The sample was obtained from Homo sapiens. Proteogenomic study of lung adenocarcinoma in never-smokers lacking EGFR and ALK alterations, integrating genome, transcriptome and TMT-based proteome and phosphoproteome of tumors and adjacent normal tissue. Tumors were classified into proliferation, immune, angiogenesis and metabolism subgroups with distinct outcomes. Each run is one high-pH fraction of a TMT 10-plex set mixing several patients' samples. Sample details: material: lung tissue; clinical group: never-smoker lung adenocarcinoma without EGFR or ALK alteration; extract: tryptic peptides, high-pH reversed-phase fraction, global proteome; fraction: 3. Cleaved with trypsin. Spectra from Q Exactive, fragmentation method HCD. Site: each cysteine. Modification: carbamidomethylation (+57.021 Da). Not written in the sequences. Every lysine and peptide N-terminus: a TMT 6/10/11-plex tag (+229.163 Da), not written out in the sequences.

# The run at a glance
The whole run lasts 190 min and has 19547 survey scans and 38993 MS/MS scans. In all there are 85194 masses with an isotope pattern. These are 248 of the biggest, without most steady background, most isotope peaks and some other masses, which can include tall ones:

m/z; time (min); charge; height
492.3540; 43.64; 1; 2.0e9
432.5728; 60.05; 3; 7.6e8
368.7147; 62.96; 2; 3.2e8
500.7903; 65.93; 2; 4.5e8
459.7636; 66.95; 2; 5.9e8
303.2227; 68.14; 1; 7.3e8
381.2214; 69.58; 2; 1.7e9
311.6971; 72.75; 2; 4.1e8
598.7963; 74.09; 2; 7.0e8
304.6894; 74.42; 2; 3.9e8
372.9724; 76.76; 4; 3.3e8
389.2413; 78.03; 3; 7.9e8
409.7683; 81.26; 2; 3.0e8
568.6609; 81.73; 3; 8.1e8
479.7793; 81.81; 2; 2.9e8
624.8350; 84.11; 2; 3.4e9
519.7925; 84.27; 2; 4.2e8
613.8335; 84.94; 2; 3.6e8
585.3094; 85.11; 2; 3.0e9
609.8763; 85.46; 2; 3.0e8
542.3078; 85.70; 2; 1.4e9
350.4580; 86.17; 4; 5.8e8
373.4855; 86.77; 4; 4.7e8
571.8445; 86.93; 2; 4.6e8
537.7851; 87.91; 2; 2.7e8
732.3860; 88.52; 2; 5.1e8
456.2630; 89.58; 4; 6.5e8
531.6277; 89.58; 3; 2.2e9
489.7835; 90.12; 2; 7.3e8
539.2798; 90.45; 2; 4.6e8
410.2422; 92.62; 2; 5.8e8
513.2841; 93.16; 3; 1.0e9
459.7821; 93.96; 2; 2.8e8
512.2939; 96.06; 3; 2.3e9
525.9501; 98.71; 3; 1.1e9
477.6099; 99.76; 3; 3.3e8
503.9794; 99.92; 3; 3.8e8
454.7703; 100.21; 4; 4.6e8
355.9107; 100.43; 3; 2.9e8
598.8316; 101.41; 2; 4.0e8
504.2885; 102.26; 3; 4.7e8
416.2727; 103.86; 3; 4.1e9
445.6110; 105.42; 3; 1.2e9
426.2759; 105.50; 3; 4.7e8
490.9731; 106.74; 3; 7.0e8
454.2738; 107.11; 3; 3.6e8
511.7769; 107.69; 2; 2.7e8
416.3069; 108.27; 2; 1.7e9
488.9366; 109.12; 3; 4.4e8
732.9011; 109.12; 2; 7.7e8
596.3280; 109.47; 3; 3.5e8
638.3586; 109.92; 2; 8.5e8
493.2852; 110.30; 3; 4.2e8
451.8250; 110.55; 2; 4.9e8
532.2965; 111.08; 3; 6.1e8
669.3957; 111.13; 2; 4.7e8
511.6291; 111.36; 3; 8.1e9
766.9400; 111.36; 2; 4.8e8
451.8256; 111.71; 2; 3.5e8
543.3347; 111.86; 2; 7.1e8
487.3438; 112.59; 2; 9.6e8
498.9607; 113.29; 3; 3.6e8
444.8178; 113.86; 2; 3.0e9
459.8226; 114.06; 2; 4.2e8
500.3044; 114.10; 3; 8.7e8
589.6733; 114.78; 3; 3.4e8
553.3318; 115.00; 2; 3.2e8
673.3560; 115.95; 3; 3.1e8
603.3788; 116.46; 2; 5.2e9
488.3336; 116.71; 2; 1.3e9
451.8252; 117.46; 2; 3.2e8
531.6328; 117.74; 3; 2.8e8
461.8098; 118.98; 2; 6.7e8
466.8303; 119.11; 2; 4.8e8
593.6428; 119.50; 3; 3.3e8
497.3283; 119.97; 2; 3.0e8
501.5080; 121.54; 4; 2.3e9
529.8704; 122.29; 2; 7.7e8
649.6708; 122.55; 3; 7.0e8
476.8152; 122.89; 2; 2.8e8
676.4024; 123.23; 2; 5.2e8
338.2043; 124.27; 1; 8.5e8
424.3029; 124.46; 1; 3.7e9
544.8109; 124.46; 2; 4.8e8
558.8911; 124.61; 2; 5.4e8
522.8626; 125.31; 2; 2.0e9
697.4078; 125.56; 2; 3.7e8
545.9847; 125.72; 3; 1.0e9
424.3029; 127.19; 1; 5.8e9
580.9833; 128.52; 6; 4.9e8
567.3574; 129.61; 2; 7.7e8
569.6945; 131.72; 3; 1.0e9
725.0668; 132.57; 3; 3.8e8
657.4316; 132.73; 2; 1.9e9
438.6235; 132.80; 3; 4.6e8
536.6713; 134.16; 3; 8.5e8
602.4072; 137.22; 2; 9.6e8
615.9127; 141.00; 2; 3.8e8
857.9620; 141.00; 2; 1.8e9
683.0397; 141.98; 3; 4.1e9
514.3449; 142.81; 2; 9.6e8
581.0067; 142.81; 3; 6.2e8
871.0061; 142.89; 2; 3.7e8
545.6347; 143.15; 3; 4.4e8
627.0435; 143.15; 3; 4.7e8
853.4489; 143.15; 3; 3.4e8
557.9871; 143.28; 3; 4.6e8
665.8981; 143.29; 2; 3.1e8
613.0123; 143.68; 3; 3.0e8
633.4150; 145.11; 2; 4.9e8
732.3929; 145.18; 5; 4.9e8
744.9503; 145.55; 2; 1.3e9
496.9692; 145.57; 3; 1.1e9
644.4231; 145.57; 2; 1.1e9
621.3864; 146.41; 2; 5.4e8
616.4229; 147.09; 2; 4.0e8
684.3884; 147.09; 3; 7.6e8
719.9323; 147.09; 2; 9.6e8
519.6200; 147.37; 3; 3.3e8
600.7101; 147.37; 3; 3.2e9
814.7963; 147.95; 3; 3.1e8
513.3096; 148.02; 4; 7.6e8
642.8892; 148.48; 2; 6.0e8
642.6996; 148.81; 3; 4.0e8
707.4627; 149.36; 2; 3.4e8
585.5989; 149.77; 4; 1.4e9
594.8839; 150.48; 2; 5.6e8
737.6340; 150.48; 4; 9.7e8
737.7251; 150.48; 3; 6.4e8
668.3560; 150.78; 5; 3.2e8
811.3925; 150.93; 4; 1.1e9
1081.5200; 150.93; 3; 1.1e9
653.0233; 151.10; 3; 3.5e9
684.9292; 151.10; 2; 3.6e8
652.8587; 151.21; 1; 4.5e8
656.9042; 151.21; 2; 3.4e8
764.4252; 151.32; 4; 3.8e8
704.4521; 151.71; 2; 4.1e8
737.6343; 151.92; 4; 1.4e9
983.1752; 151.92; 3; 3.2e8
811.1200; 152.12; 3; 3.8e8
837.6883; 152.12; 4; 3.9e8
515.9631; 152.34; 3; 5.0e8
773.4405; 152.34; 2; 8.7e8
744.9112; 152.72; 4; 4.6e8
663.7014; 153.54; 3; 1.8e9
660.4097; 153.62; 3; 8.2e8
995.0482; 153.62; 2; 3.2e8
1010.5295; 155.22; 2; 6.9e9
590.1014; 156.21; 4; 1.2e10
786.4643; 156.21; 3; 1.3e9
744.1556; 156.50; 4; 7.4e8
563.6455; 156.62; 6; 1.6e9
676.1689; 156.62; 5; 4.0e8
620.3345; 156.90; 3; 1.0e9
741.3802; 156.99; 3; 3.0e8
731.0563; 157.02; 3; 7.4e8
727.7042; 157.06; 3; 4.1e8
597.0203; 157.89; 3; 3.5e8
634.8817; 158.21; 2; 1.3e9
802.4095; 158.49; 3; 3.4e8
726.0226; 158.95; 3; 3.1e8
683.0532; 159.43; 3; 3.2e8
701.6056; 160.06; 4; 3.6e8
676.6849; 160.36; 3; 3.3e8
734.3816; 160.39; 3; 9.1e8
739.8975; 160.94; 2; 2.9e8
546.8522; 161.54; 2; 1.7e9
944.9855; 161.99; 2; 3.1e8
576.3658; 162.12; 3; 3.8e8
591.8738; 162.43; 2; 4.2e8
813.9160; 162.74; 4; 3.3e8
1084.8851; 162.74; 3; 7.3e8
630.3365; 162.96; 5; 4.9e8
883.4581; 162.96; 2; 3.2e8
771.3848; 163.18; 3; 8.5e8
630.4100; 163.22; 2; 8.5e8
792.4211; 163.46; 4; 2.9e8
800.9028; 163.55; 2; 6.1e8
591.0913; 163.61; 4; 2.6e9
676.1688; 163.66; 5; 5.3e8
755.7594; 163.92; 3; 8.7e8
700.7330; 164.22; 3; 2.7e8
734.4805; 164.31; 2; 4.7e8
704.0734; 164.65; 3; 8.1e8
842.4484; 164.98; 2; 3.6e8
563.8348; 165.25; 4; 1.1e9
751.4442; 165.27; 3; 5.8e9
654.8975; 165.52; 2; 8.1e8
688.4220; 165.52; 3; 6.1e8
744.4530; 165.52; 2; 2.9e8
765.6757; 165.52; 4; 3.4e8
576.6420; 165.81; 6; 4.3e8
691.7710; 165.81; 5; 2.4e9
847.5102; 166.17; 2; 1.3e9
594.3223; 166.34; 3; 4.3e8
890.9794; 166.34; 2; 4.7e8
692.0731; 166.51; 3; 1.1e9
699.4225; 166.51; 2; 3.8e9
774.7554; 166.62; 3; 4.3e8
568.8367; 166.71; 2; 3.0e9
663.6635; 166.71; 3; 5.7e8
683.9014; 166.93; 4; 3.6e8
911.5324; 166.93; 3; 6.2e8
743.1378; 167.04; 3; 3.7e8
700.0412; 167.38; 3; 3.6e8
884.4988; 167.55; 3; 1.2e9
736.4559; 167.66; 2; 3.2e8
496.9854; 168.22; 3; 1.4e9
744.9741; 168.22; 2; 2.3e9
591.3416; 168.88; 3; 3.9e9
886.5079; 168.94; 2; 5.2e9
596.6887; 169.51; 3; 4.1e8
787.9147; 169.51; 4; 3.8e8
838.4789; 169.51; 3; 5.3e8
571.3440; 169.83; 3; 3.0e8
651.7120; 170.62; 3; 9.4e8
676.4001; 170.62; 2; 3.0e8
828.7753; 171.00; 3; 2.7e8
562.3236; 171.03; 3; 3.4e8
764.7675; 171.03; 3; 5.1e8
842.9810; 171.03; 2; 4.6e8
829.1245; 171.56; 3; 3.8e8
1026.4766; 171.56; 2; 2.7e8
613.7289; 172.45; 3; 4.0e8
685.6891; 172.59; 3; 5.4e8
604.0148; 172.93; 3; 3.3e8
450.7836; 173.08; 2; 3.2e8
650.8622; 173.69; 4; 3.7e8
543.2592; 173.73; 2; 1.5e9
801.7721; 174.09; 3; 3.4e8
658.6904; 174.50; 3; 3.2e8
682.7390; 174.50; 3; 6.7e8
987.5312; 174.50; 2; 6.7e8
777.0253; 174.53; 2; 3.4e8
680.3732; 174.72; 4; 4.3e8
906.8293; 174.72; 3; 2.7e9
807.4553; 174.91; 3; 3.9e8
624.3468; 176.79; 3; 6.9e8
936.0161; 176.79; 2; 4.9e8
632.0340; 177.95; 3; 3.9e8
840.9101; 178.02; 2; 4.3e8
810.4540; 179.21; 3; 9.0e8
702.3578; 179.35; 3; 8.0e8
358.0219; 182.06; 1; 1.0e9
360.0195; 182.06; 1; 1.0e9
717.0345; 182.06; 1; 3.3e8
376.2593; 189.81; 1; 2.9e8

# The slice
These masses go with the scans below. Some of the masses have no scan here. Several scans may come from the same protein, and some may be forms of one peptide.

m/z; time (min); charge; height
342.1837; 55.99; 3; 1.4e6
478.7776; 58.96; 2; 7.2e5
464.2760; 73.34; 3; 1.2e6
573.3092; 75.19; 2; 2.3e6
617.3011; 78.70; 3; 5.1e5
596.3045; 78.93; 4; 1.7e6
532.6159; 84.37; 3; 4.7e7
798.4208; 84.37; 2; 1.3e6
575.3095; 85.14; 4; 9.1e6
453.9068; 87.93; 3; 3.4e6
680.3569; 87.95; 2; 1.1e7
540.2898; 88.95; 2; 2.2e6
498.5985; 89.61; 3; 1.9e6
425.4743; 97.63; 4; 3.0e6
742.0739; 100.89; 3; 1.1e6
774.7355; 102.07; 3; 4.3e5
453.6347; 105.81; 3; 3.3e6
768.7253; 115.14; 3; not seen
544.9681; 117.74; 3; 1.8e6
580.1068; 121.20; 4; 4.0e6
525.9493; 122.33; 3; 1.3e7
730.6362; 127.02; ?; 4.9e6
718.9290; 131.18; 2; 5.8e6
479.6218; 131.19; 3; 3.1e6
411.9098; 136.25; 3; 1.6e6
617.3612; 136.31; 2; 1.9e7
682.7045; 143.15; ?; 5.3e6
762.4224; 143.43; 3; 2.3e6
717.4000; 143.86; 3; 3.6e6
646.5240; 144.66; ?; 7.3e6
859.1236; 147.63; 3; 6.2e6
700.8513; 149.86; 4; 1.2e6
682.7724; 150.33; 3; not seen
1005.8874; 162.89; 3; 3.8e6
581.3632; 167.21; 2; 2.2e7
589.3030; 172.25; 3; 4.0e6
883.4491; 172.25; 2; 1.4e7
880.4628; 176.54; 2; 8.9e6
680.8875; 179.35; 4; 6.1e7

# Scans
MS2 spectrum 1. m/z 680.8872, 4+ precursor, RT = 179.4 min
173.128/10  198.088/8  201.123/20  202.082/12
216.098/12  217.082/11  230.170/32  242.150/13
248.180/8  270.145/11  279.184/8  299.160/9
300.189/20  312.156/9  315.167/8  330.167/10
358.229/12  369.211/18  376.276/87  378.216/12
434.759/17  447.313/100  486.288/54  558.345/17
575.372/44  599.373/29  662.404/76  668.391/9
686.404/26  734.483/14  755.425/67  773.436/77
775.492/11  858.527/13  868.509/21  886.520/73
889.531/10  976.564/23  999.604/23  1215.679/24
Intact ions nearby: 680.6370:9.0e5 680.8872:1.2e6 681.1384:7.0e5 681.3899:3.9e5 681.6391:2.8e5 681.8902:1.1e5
Fragment annotation: 447.313: y2 | 376.276: y1 | 773.436: b5 | 662.404: y4 | 886.520: b6 | 755.425: b5-H2O | 486.288: b2 | 575.372: y3 | 230.170: cleaved tag | 599.373: b3 | 686.404: b4 | 1215.679: b9 | 999.604: b7 | 976.564: y7 | 868.509: b6-H2O | 201.123: internal LS | 558.345: y3-NH3 | 242.150: internal QL | 858.527: a6 | 358.229: b1 | 216.098: internal QS | 202.082: internal SN | 775.492: y5 | 217.082: internal TD | 330.167: internal ITD | 889.531: y6 | 173.128: internal LS-CO | 668.391: b4-H2O | 312.156: internal ITD-H2O | 315.167: internal ISN | 198.088: internal QS-H2O
Proposed peptides:
1) QQLSSLITDLQSSISNLSQAK at M+1: firm

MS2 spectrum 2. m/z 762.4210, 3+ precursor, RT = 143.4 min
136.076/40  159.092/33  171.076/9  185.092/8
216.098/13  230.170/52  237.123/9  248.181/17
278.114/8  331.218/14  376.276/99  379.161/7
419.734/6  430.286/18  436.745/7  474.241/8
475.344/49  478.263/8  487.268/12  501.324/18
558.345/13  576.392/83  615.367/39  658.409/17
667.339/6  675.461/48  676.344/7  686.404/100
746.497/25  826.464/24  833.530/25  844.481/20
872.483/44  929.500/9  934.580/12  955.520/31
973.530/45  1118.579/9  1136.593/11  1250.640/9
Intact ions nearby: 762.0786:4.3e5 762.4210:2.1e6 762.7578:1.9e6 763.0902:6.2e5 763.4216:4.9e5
Fragment annotation: 686.404: b6 | 376.276: y1 | 576.392: y3 | 230.170: cleaved tag | 475.344: y2 | 675.461: y4 | 973.530: b8 | 872.483: b7 | 136.076: imm Y | 615.367: b5 | 159.092: imm W | 955.520: b8-H2O | 746.497: y5 | 833.530: y6 | 501.324: b3 | 430.286: b2 | 658.409: a6 | 331.218: b1 | 216.098: internal NT | 558.345: b4 | 934.580: y7 | 1136.593: b9 | 1250.640: b10 | 1118.579: b9-H2O | 278.114: internal YN | 379.161: internal TYN
Proposed peptides:
1) TVAGGAWTYNTTSAVTVK: firm

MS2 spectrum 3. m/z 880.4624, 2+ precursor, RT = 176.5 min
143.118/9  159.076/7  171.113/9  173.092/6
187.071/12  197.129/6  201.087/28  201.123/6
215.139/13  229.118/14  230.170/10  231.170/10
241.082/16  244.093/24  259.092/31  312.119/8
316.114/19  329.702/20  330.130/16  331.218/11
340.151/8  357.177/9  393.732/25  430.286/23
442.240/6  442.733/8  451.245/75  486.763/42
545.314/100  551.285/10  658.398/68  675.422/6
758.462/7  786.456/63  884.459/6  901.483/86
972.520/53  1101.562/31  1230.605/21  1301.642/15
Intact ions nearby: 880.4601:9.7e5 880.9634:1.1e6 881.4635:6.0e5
Fragment annotation: 545.314: b3 | 901.483: b6 | 658.398: b4 | 786.456: b5 | 972.520: b7 | 259.092: internal EE | 1101.562: b8 | 201.087: internal AE | 244.093: internal QD | 430.286: b2 | 1230.605: b9 | 316.114: internal DAE | 241.082: internal EE-H2O | 330.130: internal AEE | 1301.642: b10 | 229.118: internal DL | 187.071: internal DA | 331.218: b1 | 230.170: cleaved tag | 231.170: y2 | 143.118: internal AV-CO | 171.113: internal AV | 357.177: internal DLQ | 312.119: internal AEE-H2O | 159.076: internal DA-CO | 758.462: a5 | 173.092: internal AE-CO | 884.459: b6-NH3 | 201.123: internal DL-CO
Proposed peptides:
1) TVDLQDAEEAVELV: firm

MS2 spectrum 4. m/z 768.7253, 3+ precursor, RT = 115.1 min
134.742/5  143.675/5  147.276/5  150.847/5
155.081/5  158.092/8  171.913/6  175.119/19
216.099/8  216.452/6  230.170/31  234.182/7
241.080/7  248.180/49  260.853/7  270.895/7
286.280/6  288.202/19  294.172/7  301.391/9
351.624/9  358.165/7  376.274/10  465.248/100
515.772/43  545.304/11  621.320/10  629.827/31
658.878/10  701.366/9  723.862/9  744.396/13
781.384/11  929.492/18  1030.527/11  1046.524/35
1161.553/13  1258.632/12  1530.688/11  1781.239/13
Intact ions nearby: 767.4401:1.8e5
Fragment annotation: 465.248: b6^2+ | 515.772: b7^2+ | 1046.524: y9 | 230.170: cleaved tag | 629.827: b9^2+ | 288.202: y2 | 175.119: y1 | 929.492: b6 | 1161.553: y10 | 744.396: y6 | 1258.632: b9 | 1030.527: b7 | 545.304: y4 | 621.320: b9-NH3^2+ | 723.862: b11^2+ | 216.099: internal TN | 158.092: y1-NH3
Proposed peptides:
1) RGELEDTLDSTNAQQELR: firm

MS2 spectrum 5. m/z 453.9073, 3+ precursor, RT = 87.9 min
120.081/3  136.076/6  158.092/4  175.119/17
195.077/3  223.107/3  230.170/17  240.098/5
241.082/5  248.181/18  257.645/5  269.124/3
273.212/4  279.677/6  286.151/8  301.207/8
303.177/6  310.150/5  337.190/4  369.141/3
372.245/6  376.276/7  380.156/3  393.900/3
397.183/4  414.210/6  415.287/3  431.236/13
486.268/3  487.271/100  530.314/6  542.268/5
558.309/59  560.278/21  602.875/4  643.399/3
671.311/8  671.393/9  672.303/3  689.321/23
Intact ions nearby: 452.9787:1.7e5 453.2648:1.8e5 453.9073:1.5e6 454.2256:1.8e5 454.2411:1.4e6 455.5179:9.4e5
Fragment annotation: 487.271: b3 | 558.309: b4 | 689.321: y5 | 560.278: y4 | 230.170: cleaved tag | 175.119: y1 | 431.236: y3 | 671.393: b5 | 301.207: b1 | 671.311: y5-H2O | 286.151: y2-NH3 | 414.210: y3-NH3 | 303.177: y2 | 372.245: b2 | 530.314: a4 | 542.268: y4-H2O | 158.092: y1-NH3 | 273.212: a1 | 643.399: a5
Proposed peptides:
1) AADALEEQQR: firm

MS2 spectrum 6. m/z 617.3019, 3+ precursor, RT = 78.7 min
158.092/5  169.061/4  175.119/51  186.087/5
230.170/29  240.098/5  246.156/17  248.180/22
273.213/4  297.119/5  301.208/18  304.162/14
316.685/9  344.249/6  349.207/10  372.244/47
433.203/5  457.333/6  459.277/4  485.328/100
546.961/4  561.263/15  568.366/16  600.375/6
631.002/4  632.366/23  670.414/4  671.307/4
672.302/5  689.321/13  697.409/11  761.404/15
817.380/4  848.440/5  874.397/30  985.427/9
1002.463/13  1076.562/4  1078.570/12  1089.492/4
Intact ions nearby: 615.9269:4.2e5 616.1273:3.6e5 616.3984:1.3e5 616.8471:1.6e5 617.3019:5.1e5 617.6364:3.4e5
Fragment annotation: 485.328: b3 | 175.119: y1 | 372.244: b2 | 874.397: y7 | 230.170: cleaved tag | 632.366: b4 | 301.208: b1 | 568.366: b4-CH4SO | 761.404: b5 | 561.263: y4 | 304.162: y2 | 1002.463: y8 | 689.321: y5 | 697.409: b5-CH4SO | 985.427: y8-NH3 | 344.249: a2 | 457.333: a3 | 433.203: y3 | 158.092: y1-NH3 | 848.440: b6 | 186.087: internal QG | 1089.492: y9 | 817.380: y6 | 671.307: y5-H2O | 273.213: a1
Proposed peptides:
1) AALM[+15.9949]ESQGQQQEER: firm

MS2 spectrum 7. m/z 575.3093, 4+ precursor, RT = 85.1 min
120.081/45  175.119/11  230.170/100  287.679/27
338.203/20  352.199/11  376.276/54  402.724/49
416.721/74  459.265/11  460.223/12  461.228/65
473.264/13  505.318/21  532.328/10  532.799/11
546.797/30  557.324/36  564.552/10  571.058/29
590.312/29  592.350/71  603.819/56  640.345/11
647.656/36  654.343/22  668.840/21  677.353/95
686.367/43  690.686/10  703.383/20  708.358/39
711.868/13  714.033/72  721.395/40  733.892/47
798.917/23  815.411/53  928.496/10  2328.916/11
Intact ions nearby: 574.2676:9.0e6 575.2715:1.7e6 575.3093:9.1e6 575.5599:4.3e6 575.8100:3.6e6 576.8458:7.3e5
Fragment annotation: 230.170: cleaved tag | 677.353: y9^2+ | 416.721: b5^2+ | 592.350: y3 | 603.819: y8^2+ | 376.276: y1 | 815.411: b5-NH3 | 733.892: y10^2+ | 120.081: imm F | 686.367: b4-NH3 | 721.395: y4 | 557.324: b3-NH3 | 546.797: b7^2+ | 590.312: b8^2+ | 287.679: b3^2+ | 654.343: b9^2+ | 668.840: y9-NH3^2+ | 505.318: y2 | 703.383: y4-H2O | 473.264: b6^2+ | 352.199: b4^2+ | 928.496: b6-NH3
Proposed peptides:
1) TSREEIFSQNRESEK: firm

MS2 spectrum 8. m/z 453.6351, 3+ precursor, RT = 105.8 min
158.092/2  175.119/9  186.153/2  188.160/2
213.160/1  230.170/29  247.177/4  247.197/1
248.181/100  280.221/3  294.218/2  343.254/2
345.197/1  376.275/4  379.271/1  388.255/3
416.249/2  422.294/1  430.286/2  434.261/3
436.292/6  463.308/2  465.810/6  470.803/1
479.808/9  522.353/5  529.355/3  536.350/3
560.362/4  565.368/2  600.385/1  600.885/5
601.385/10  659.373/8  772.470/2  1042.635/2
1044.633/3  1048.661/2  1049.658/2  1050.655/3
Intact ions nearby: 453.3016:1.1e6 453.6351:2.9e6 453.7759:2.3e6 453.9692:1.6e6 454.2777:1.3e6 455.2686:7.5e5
Fragment annotation: 230.170: cleaved tag | 175.119: y1 | 479.808: b5^2+ | 436.292: b4^2+ | 536.350: b6^2+ | 772.470: y7 | 158.092: y1-NH3 | 294.218: b1^2+ | 379.271: b3^2+ | 470.803: b5-H2O^2+
Proposed peptides:
1) KLGNSLLR: firm

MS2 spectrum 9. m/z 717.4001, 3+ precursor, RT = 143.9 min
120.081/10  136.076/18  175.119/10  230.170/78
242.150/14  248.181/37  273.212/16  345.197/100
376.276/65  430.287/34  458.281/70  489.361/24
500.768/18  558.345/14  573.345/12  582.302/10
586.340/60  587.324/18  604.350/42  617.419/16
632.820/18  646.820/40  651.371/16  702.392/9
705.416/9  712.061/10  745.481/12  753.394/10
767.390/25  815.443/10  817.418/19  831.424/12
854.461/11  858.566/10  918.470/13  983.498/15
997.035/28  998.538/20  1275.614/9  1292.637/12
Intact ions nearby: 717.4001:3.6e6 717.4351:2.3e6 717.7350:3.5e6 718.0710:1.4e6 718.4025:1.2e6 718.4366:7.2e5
Fragment annotation: 345.197: b1 | 230.170: cleaved tag | 376.276: y1 | 646.820: b8^2+ | 767.390: b10^2+ | 489.361: y2 | 500.768: b6^2+ | 136.076: imm Y | 617.419: y3 | 983.498: b6-NH3 | 242.150: internal IQ | 745.481: y4 | 831.424: b11^2+ | 1292.637: b8 | 854.461: b5-NH3 | 858.566: y5 | 582.302: b7^2+ | 1275.614: b8-NH3
Proposed peptides:
1) DQERLEYEIQQLK: firm

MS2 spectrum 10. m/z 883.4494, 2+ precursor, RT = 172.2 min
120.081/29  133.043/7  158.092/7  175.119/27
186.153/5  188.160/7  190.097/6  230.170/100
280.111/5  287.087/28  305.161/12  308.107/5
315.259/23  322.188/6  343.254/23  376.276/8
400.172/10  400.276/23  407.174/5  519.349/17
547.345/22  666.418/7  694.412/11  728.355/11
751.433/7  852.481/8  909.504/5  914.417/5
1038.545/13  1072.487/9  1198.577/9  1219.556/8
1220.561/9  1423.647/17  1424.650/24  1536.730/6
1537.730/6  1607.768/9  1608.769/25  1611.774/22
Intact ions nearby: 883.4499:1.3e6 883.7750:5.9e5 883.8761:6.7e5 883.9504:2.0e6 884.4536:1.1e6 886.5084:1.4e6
Fragment annotation: 230.170: cleaved tag | 120.081: imm F | 175.119: y1 | 1424.650: y12 isotope | 400.276: b2 | 343.254: b1 | 315.259: a1 | 547.345: b3 | 1423.647: y12 | 519.349: a3 | 1038.545: b8 | 305.161: y2-NH3 | 728.355: y5 | 694.412: b4 | 1198.577: b9 | 1220.561: y10 isotope | 1072.487: y9 | 1219.556: y10 | 852.481: b6 | 158.092: y1-NH3 | 133.043: imm C(cam) | 751.433: b5 | 666.418: a4 | 322.188: y2 | 909.504: b7 | 914.417: y7 | 308.107: internal CF | 280.111: internal CF-CO | 407.174: internal CFV
Proposed peptides:
1) LGFFGTGECFVFR: firm

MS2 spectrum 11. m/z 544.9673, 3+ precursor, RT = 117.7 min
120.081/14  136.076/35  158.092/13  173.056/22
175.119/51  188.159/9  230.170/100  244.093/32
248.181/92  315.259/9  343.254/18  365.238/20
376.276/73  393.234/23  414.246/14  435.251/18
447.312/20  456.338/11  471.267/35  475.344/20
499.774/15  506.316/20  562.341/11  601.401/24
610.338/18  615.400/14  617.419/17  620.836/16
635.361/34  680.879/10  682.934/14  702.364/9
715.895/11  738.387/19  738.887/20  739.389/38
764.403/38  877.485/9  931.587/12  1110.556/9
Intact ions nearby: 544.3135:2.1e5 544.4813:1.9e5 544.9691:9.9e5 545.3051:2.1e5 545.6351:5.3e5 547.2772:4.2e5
Fragment annotation: 230.170: cleaved tag | 175.119: y1 | 764.403: b4 | 739.389: y7-NH3 | 136.076: imm Y | 471.267: y5 | 635.361: b3 | 393.234: b1 | 506.316: b2 | 365.238: a1 | 435.251: y8^2+ | 620.836: y11^2+ | 499.774: y9^2+ | 414.246: y4 | 158.092: y1-NH3 | 877.485: b5 | 1110.556: y10-NH3
Proposed peptides:
1) YIEELERGPAAR: firm

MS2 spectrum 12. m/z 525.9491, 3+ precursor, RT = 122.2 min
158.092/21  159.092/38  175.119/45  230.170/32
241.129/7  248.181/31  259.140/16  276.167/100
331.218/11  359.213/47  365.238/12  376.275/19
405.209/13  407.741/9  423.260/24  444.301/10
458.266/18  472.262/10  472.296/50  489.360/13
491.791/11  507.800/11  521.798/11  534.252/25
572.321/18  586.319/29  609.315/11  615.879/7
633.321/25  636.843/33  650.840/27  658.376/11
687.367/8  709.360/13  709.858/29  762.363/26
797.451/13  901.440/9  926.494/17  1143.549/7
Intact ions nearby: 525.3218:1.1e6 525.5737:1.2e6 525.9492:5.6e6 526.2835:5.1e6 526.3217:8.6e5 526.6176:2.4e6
Fragment annotation: 276.167: y2 | 472.296: b2 | 359.213: b1 | 175.119: y1 | 159.092: imm W | 230.170: cleaved tag | 586.319: b7^2+ | 650.840: b8^2+ | 762.363: y6 | 534.252: y4 | 633.321: y5 | 158.092: y1-NH3 | 926.494: b5-NH3 | 259.140: y2-NH3 | 797.451: b4-NH3 | 405.209: y3 | 331.218: a1 | 521.798: b6^2+ | 609.315: y9^2+ | 658.376: b3 | 444.301: a2 | 472.262: b5^2+ | 407.741: b4^2+ | 901.440: y7-NH3
Proposed peptides:
1) ELWREVEETR: firm

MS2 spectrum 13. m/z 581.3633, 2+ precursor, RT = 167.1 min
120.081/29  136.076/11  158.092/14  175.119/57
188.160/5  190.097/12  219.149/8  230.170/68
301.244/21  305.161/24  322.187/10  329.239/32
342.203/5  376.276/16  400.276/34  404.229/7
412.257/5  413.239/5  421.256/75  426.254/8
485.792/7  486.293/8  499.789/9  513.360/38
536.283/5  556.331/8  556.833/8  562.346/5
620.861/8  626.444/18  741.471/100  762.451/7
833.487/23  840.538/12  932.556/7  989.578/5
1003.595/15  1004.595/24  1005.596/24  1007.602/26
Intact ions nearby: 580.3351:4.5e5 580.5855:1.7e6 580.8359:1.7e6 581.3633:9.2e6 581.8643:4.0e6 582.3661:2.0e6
Fragment annotation: 741.471: b5 | 421.256: y3 | 230.170: cleaved tag | 175.119: y1 | 513.360: b3 | 400.276: b2 | 329.239: b1 | 120.081: imm F | 305.161: y2-NH3 | 833.487: y7 | 301.244: a1 | 626.444: b4 | 158.092: y1-NH3 | 840.538: b6 | 322.187: y2 | 762.451: y6 | 404.229: y3-NH3 | 342.203: internal LLD | 413.239: internal ALLD | 536.283: y4
Proposed peptides:
1) VALLDVFR: firm

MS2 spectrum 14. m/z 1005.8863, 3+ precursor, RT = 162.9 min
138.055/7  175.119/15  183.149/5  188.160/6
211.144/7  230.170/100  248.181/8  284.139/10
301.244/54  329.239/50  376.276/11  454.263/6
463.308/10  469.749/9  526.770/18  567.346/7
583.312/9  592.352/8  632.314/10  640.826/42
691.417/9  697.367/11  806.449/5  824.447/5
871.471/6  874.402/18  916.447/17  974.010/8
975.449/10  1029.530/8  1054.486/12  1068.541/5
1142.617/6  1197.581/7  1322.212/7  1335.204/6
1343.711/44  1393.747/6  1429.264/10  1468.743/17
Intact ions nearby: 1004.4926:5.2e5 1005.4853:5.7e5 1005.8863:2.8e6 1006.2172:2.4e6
Fragment annotation: 230.170: cleaved tag | 301.244: a1 | 329.239: b1 | 1343.711: y24^2+ | 874.402: y8 | 1468.743: y14 | 175.119: y1 | 975.449: y9 | 1335.204: y24-NH3^2+ | 871.471: b5
Proposed peptides:
1) VPWVCPRPLVLPSPLVTPGSNSQER at M+1: good

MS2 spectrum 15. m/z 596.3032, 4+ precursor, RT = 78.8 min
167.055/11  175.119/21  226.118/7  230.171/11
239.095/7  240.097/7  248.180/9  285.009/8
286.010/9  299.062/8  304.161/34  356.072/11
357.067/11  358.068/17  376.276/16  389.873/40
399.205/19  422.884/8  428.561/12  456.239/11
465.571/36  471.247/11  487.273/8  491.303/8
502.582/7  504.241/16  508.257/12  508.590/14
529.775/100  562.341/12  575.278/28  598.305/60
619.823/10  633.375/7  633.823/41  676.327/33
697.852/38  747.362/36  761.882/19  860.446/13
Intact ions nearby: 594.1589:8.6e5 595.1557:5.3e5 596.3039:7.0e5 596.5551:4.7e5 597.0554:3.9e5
Fragment annotation: 529.775: b7^2+ | 598.305: b8^2+ | 633.823: b9^2+ | 697.852: b10^2+ | 465.571: b10^3+ | 747.362: y7 | 304.161: y2 | 676.327: y6 | 575.278: y5 | 175.119: y1 | 761.882: b11^2+ | 399.205: b8^3+ | 504.241: y4 | 508.590: b11^3+ isotope | 860.446: y8 | 508.257: b11^3+ | 230.171: cleaved tag | 422.884: b9^3+ | 487.273: b2
Proposed peptides:
1) QEATRQDHAQQLATAAEER: firm

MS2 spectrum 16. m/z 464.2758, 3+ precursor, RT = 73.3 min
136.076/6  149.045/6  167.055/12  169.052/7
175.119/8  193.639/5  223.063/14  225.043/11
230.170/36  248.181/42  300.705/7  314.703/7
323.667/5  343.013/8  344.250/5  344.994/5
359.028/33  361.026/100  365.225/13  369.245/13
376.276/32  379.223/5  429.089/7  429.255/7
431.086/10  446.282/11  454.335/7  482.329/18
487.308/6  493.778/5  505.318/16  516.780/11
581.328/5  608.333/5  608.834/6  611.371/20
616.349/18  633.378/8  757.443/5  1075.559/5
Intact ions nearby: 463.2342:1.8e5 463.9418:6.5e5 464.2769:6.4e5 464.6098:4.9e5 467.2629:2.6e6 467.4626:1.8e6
Fragment annotation: 230.170: cleaved tag | 376.276: y1 | 611.371: b3-NH3 | 616.349: y3-NH3 | 482.329: b2-NH3 | 505.318: y2 | 633.378: y3 | 314.703: b3^2+ | 487.308: y2-H2O | 193.639: b1^2+ | 757.443: b4 | 379.223: b4^2+
Proposed peptides:
1) RLEEQEK at M+1: firm

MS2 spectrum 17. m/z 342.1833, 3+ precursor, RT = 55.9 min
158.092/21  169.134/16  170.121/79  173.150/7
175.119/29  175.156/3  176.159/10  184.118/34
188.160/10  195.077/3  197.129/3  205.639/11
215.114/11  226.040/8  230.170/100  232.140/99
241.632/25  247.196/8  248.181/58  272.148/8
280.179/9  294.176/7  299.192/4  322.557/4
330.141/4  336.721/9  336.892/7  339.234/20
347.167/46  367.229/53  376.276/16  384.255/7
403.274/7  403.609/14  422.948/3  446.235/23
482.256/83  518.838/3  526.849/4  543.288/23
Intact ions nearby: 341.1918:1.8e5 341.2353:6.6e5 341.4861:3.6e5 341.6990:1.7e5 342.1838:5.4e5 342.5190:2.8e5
Fragment annotation: 230.170: cleaved tag | 232.140: y2 | 482.256: b2 | 367.229: b1 | 347.167: y3 | 184.118: b1^2+ | 175.119: y1 | 241.632: b2^2+ | 446.235: y4 | 543.288: y5 | 158.092: y1-NH3 | 339.234: a1 | 169.134: internal PV-CO | 215.114: y2-NH3 | 272.148: y5^2+ | 330.141: y3-NH3 | 197.129: internal PV
Proposed peptides:
1) HDPVDGR: firm

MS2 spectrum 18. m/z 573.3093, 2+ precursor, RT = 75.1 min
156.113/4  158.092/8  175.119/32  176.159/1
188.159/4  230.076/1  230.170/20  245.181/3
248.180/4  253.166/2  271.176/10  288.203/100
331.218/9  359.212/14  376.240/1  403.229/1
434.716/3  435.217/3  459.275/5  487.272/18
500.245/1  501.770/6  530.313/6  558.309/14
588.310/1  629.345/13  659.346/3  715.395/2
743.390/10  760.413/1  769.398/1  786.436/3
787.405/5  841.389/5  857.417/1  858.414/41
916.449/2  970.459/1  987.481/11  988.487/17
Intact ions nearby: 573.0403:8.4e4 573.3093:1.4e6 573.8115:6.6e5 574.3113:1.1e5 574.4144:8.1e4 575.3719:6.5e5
Fragment annotation: 288.203: y2 | 858.414: b6 | 175.119: y1 | 230.170: cleaved tag | 487.272: b2 | 359.212: b1 | 558.309: b3 | 629.345: b4 | 271.176: y2-NH3 | 743.390: b5 | 331.218: a1 | 158.092: y1-NH3 | 530.313: a3 | 841.389: b6-NH3 | 787.405: y7 | 459.275: a2 | 659.346: y6 | 715.395: a5 | 588.310: y5 | 769.398: y7-H2O | 230.076: internal ND | 500.245: y4-NH3 | 403.229: y3
Proposed peptides:
1) EQAANDLR: firm

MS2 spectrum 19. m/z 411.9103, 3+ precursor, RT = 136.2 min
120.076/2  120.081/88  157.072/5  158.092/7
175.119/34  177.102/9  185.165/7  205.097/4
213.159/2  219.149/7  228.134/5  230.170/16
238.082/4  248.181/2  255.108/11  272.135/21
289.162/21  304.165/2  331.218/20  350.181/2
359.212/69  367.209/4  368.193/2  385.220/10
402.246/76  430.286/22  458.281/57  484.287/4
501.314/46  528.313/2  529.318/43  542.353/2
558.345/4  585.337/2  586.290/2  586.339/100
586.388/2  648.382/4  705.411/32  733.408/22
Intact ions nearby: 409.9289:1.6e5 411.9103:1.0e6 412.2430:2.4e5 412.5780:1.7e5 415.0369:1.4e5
Fragment annotation: 586.339: b4 | 120.081: imm F | 402.246: y3 | 359.212: b1 | 458.281: b2 | 501.314: y4 | 529.318: b3 | 175.119: y1 | 705.411: y6 | 430.286: a2 | 733.408: b5 | 272.135: y2-NH3 | 289.162: y2 | 331.218: a1 | 230.170: cleaved tag | 385.220: y3-NH3 | 177.102: internal GF-CO | 185.165: internal VL-CO | 158.092: y1-NH3 | 228.134: internal LN | 648.382: y5 | 558.345: a4 | 484.287: y4-NH3 | 205.097: internal GF | 213.159: internal VL | 304.165: internal GFV
Proposed peptides:
1) EVAGFVLNR: firm

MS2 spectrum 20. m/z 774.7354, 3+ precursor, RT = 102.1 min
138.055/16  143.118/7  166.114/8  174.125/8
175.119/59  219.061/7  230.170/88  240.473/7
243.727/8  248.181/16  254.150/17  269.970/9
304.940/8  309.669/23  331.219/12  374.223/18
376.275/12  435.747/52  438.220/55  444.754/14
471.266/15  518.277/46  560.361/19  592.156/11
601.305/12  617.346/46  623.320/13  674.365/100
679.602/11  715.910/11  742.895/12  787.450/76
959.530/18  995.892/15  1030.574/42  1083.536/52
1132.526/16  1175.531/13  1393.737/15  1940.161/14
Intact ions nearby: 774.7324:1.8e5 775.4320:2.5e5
Fragment annotation: 674.365: b6 | 230.170: cleaved tag | 787.450: b7 | 175.119: y1 | 438.220: y7^2+ | 617.346: b5 | 518.277: b4 | 1030.574: b10 | 309.669: y5^2+ | 959.530: b9 | 374.223: b2 | 1175.531: y10-NH3 | 601.305: y5-NH3 | 331.219: y2 | 166.114: y2^2+
Proposed peptides:
1) GSSGVGLTAAVTTDQETGERR at M+1: firm

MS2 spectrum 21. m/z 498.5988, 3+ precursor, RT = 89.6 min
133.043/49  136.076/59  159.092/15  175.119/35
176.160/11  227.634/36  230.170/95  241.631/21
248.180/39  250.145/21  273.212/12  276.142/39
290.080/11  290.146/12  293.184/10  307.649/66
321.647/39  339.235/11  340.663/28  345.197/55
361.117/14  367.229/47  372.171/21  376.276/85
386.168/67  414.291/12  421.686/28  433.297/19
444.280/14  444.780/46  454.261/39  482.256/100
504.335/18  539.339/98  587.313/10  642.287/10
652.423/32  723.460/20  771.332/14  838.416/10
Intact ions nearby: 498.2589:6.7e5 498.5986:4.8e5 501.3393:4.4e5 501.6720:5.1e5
Fragment annotation: 482.256: b2 | 539.339: y2 | 230.170: cleaved tag | 376.276: y1 | 386.168: b4^2+ | 136.076: imm Y | 345.197: b1 | 133.043: imm C(cam) | 321.647: b3^2+ | 454.261: a2 | 652.423: y3 | 421.686: b5^2+ | 241.631: b2^2+ | 723.460: y4 | 771.332: b4 | 361.117: internal CEA | 290.080: internal CE | 642.287: b3
Proposed peptides:
1) DHCEALYK: firm

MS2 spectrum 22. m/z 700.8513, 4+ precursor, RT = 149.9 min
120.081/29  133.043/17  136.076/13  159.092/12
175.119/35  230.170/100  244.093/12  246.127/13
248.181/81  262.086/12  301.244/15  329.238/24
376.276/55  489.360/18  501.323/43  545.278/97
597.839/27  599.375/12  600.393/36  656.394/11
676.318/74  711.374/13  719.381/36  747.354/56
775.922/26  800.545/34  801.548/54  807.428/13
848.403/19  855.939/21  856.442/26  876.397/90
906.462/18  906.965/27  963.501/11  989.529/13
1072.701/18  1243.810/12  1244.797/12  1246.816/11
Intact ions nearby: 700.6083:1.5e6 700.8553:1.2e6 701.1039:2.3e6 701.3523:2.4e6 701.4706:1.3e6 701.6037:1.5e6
Fragment annotation: 230.170: cleaved tag | 545.278: b3 | 876.397: b6 | 676.318: b4 | 747.354: b5 | 719.381: y12^2+ | 175.119: y1 | 906.965: y15^2+ isotope | 597.839: y10^2+ | 856.442: y14^2+ isotope | 775.922: y13^2+ | 855.939: y14^2+ | 848.403: a6 | 906.462: y15^2+ | 133.043: imm C(cam) | 807.428: y6-NH3
Proposed peptides:
1) AEDMAELTCLNEASVLHNLRER: good

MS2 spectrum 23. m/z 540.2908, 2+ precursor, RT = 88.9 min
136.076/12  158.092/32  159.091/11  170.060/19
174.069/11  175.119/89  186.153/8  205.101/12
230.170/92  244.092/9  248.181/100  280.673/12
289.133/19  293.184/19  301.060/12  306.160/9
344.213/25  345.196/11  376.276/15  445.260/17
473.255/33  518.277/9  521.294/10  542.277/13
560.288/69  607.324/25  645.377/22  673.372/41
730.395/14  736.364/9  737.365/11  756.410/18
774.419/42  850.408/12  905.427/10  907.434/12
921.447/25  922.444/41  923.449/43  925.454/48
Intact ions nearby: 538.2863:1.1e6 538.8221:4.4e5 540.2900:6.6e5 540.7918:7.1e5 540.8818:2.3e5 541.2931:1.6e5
Fragment annotation: 230.170: cleaved tag | 175.119: y1 | 560.288: b3 | 774.419: b5 | 673.372: b4 | 473.255: b2 | 158.092: y1-NH3 | 344.213: b1 | 607.324: y5 | 645.377: a4 | 289.133: y2-NH3 | 756.410: b5-H2O | 445.260: a2 | 542.277: b3-H2O | 736.364: y6 | 306.160: y2
Proposed peptides:
1) NESLTMR: firm

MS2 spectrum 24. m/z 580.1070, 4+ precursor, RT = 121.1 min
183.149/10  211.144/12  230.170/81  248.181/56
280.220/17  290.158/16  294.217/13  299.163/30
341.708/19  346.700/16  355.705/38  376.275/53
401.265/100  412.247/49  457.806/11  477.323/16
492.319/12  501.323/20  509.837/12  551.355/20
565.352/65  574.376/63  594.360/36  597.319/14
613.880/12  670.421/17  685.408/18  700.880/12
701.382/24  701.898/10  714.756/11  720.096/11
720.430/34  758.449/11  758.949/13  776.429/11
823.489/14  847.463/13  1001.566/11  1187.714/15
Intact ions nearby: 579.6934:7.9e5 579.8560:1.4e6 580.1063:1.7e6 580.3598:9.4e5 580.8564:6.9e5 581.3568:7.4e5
Fragment annotation: 401.265: b3^2+ | 230.170: cleaved tag | 565.352: b6^2+ | 376.275: y1 | 594.360: y8^2+ | 501.323: b5^2+ | 670.421: b8^2+ | 1187.714: y8 | 758.949: y11^2+ isotope | 847.463: y5-NH3 | 294.217: b1^2+ | 613.880: b7^2+ | 492.319: b5-H2O^2+ | 457.806: b4^2+ | 776.429: y4-NH3 | 758.449: y11^2+ | 701.898: y10^2+
Proposed peptides:
1) KVDLSQPLIATCRK at M+1: firm

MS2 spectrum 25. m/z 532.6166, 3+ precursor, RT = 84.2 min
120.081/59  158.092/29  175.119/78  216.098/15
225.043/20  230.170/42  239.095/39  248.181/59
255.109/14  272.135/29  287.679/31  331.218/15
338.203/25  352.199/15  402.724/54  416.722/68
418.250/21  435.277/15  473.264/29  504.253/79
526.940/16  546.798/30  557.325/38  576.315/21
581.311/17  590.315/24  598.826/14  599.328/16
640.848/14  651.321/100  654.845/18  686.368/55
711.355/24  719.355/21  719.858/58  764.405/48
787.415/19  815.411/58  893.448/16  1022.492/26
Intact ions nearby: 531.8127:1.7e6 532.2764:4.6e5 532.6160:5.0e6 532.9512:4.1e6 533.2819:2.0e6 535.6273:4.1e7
Relative to scan 7, the neutral mass is about 702.38 Da lighter. The peaks in common include that scan's b3^2+, b4^2+, b5^2+, b6^2+, b7^2+ and b8^2+.
Fragment annotation: 651.321: y5 | 504.253: y4 | 175.119: y1 | 416.722: b5^2+ | 120.081: imm F | 815.411: b5-NH3 | 686.368: b4-NH3 | 764.405: y6 | 230.170: cleaved tag | 557.325: b3-NH3 | 287.679: b3^2+ | 546.798: b7^2+ | 272.135: y2-NH3 | 473.264: b6^2+ | 158.092: y1-NH3 | 1022.492: y8 | 590.315: b8^2+ | 418.250: b2 | 581.311: b8-H2O^2+ | 526.940: precursor-NH3^3+ | 893.448: y7 | 352.199: b4^2+ | 216.098: internal SQ | 331.218: b1
Proposed peptides:
1) TSREEIFSQNR: firm

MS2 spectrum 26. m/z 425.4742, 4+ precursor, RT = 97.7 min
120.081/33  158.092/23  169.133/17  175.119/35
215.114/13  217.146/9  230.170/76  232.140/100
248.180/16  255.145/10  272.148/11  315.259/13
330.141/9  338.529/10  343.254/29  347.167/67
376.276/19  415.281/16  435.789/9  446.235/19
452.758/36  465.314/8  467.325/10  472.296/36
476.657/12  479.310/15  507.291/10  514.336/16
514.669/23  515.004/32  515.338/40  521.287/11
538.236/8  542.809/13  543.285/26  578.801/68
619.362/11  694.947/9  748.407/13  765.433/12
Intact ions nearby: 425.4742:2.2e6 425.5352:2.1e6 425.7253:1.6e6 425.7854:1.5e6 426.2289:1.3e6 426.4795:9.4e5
Compared with scan 17, the neutral mass is about 674.34 Da heavier. The peaks in common include scan 17's y1, y2, y3, y4, y5 and y5^2+. Shifted by that mass, divided by the ion's charge: that scan's b1^2+ to 521.287 (b6^2+ here), b2^2+ to 578.801 (b7^2+ here).
Fragment annotation: 232.140: y2 | 230.170: cleaved tag | 578.801: b7^2+ | 347.167: y3 | 452.758: b5^2+ | 472.296: b2 | 175.119: y1 | 120.081: imm F | 343.254: b1 | 543.285: y5 | 158.092: y1-NH3 | 446.235: y4 | 215.114: y2-NH3 | 748.407: b4 | 315.259: a1 | 272.148: y5^2+ | 521.287: b6^2+ | 619.362: b3 | 330.141: y3-NH3 | 538.236: internal ERHD
Proposed peptides:
1) LEFERHDPVDGR: firm

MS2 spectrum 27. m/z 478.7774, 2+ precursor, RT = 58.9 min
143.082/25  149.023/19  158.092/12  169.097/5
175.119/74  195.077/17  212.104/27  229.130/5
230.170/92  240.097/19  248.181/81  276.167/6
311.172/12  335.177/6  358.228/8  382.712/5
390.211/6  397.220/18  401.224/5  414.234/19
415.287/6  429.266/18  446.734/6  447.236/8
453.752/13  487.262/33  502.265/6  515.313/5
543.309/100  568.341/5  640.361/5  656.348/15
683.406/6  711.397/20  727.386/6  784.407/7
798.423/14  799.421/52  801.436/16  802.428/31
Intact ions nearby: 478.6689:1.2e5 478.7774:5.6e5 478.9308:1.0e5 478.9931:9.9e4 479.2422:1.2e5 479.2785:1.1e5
Fragment annotation: 543.309: b4 | 230.170: cleaved tag | 175.119: y1 | 711.397: b6 | 429.266: b3 | 397.220: y4-NH3 | 656.348: y7 | 158.092: y1-NH3 | 358.228: b2 | 683.406: a6 | 515.313: a4 | 229.130: y2-NH3 | 640.361: b5
Proposed peptides:
1) AGANPAAR: firm

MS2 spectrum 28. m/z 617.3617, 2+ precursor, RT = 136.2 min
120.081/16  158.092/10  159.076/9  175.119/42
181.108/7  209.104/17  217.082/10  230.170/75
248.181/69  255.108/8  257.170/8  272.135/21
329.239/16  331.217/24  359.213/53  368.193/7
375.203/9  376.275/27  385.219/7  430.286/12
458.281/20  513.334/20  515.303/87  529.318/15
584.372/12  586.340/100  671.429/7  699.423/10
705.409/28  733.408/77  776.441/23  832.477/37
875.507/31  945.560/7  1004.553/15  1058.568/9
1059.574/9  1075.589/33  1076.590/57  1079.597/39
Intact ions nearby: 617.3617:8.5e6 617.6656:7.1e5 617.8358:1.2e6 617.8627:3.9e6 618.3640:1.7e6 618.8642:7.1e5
The same neutral mass as scan 19, at another charge and at about the same time. The peaks in common include scan 19's b1, b2, b3, b4, b5, y1 and y6.
Fragment annotation: 586.340: b4 | 733.408: b5 | 230.170: cleaved tag | 359.213: b1 | 175.119: y1 | 832.477: b6 | 875.507: y8 | 705.409: y6 | 331.217: a1 | 776.441: y7 | 272.135: y2-NH3 | 458.281: b2 | 120.081: imm F | 529.318: b3 | 430.286: a2 | 158.092: y1-NH3 | 375.203: internal VAGF | 945.560: b7 | 385.219: y3-NH3
Proposed peptides:
1) EVAGFVLNR: firm

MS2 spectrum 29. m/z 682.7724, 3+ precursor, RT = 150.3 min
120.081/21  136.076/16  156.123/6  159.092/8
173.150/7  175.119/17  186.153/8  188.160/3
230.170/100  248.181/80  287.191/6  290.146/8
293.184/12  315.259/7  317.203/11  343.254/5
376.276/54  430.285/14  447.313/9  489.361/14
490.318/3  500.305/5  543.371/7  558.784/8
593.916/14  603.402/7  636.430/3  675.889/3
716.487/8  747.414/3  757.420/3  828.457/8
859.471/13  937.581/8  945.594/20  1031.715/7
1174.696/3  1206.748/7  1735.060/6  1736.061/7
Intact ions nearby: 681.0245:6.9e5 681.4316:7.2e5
Fragment annotation: 230.170: cleaved tag | 376.276: y1 | 489.361: y2 | 430.285: b2 | 593.916: y6^2+ | 859.471: b6 | 317.203: b1 | 716.487: y4 | 543.371: b3 | 603.402: y3
Proposed peptides:
1) SLLSNDLKLNLK at M+1: firm

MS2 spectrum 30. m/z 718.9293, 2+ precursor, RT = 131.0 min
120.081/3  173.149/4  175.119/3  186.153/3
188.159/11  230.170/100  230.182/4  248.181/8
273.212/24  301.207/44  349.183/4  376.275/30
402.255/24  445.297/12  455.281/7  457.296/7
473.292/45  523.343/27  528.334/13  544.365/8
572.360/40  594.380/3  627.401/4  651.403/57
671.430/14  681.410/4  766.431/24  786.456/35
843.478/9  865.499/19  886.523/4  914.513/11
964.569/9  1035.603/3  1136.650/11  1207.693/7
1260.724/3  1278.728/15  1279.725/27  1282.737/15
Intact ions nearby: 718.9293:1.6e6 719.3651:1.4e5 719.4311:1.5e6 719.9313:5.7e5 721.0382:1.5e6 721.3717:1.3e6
Fragment annotation: 230.170: cleaved tag | 651.403: y4 | 473.292: b3 | 301.207: b1 | 572.360: b4 | 786.456: b6 | 376.275: y1 | 523.343: y2 | 402.255: b2 | 273.212: a1 | 766.431: y5 | 865.499: y6 | 671.430: b5 | 445.297: a3 | 1136.650: y9 | 914.513: b8 | 964.569: y7 | 843.478: b7 | 544.365: a4 | 455.281: b3-H2O | 886.523: a8 | 120.081: imm F | 594.380: y3 | 1035.603: y8
Proposed peptides:
1) ATAVVDGAFK: firm

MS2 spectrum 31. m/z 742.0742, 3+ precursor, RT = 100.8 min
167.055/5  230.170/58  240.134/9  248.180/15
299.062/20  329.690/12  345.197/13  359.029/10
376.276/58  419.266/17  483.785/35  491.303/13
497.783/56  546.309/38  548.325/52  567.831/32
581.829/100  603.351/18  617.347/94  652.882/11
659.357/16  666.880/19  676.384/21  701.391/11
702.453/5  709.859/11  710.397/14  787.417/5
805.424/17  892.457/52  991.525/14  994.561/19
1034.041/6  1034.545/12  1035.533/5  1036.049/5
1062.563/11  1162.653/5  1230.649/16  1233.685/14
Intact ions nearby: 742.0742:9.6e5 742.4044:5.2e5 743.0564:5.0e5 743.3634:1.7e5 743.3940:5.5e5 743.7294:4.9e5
Fragment annotation: 581.829: b6^2+ | 617.347: b7^2+ | 376.276: y1 | 230.170: cleaved tag | 497.783: b4^2+ | 548.325: y3 | 892.457: y6 | 546.309: b5^2+ | 676.384: y4 | 666.880: b8^2+ | 994.561: b4 | 805.424: y5 | 659.357: y4-NH3 | 1230.649: y10 | 1233.685: b7 | 710.397: b9^2+ | 991.525: y7 | 491.303: y2 | 345.197: b1 | 329.690: y4-H2O^2+ | 1062.563: y8 | 701.391: b9-H2O^2+ | 240.134: internal PAA | 702.453: b2 | 1162.653: b6 | 787.417: y5-H2O
Proposed peptides:
1) DKYEPAAVSEQGDK: firm

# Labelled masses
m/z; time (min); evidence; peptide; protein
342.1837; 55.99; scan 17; HDPVDGR; MICU1
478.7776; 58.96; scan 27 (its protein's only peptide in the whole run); AGANPAAR; NFKBIB (rests on one peptide)
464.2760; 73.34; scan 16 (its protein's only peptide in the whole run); RLEEQEK at M+1; KIF16B (rests on one peptide)
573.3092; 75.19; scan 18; EQAANDLR; MYH14
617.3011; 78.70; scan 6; AALM[+15.9949]ESQGQQQEER; NUMA1
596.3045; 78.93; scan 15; QEATRQDHAQQLATAAEER; NUMA1
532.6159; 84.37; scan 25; TSREEIFSQNR; MYH14
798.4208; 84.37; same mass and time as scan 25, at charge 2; TSREEIFSQNR; MYH14
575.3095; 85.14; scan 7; TSREEIFSQNRESEK; MYH14
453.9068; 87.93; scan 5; AADALEEQQR; NUMA1
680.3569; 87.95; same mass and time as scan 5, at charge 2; AADALEEQQR; NUMA1
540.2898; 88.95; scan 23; NESLTMR; NUMA1
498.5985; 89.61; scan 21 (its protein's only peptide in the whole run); DHCEALYK; GIMAP2 (rests on one peptide)
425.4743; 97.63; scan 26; LEFERHDPVDGR; MICU1
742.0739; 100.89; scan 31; DKYEPAAVSEQGDK; ATP1A1
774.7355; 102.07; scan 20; GSSGVGLTAAVTTDQETGERR at M+1; MCM3
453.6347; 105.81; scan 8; KLGNSLLR; NUMA1
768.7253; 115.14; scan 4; RGELEDTLDSTNAQQELR; MYH14
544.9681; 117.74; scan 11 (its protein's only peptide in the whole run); YIEELERGPAAR; KANK3 (rests on one peptide)
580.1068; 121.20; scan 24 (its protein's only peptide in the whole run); KVDLSQPLIATCRK at M+1; TST (rests on one peptide)
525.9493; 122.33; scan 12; ELWREVEETR; MYH14
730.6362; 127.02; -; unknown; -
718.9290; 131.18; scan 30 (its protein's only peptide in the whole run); ATAVVDGAFK; PRDX2 (rests on one peptide)
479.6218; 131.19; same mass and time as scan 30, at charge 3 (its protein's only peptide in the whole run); ATAVVDGAFK; PRDX2 (rests on one peptide)
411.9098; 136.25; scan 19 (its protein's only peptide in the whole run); EVAGFVLNR; CRYL1 (rests on one peptide)
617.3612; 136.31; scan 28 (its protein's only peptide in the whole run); EVAGFVLNR; CRYL1 (rests on one peptide)
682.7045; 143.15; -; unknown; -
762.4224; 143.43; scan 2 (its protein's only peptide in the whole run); TVAGGAWTYNTTSAVTVK; RPL37A (rests on one peptide)
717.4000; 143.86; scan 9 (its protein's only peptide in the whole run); DQERLEYEIQQLK; KIF16B (rests on one peptide)
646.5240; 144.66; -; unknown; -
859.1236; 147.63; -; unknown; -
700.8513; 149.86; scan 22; AEDMAELTCLNEASVLHNLRER; MYH14
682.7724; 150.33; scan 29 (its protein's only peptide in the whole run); SLLSNDLKLNLK at M+1; IFI16 (rests on one peptide)
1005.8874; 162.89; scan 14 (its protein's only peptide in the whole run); VPWVCPRPLVLPSPLVTPGSNSQER at M+1; PPP1R10 (rests on one peptide)
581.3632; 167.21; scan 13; VALLDVFR; MCM3
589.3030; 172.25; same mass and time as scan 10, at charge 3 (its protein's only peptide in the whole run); LGFFGTGECFVFR; TBC1D24 (rests on one peptide)
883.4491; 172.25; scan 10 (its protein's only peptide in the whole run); LGFFGTGECFVFR; TBC1D24 (rests on one peptide)
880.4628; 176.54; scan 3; TVDLQDAEEAVELV; MCM3
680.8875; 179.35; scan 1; QQLSSLITDLQSSISNLSQAK at M+1; NUMA1

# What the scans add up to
- Scans 1, 5, 6, 8, 15 and 23: 6 peptides of Nuclear mitotic apparatus protein 1 (NUMA1, Q14980). These scans cover residues 285-291, 462-482, 574-592, 725-734, 986-999 and 2058-2065 of its 2115 residues.
- Scans 3, 13 and 20: 3 peptides of DNA replication licensing factor MCM3 (MCM3, P25205). These scans cover residues 372-392, 636-649 and 749-756 of its 808 residues.
- Scans 4, 7, 12, 18, 22 and 25: 6 peptides of Myosin-14 (MYH14, Q7Z406). These scans cover residues 107-128, 1169-1186, 1555-1562 and 1673-1697 of its 1995 residues.
- Scans 9 and 16: 2 peptides of Kinesin-like protein KIF16B (KIF16B, Q96L93). These scans cover residues 750-756 and 1063-1075 of its 1317 residues.
- Scans 17 and 26: 2 peptides of Calcium uptake protein 1, mitochondrial (MICU1, Q9BPX6). These scans cover residues 310-321 of its 476 residues.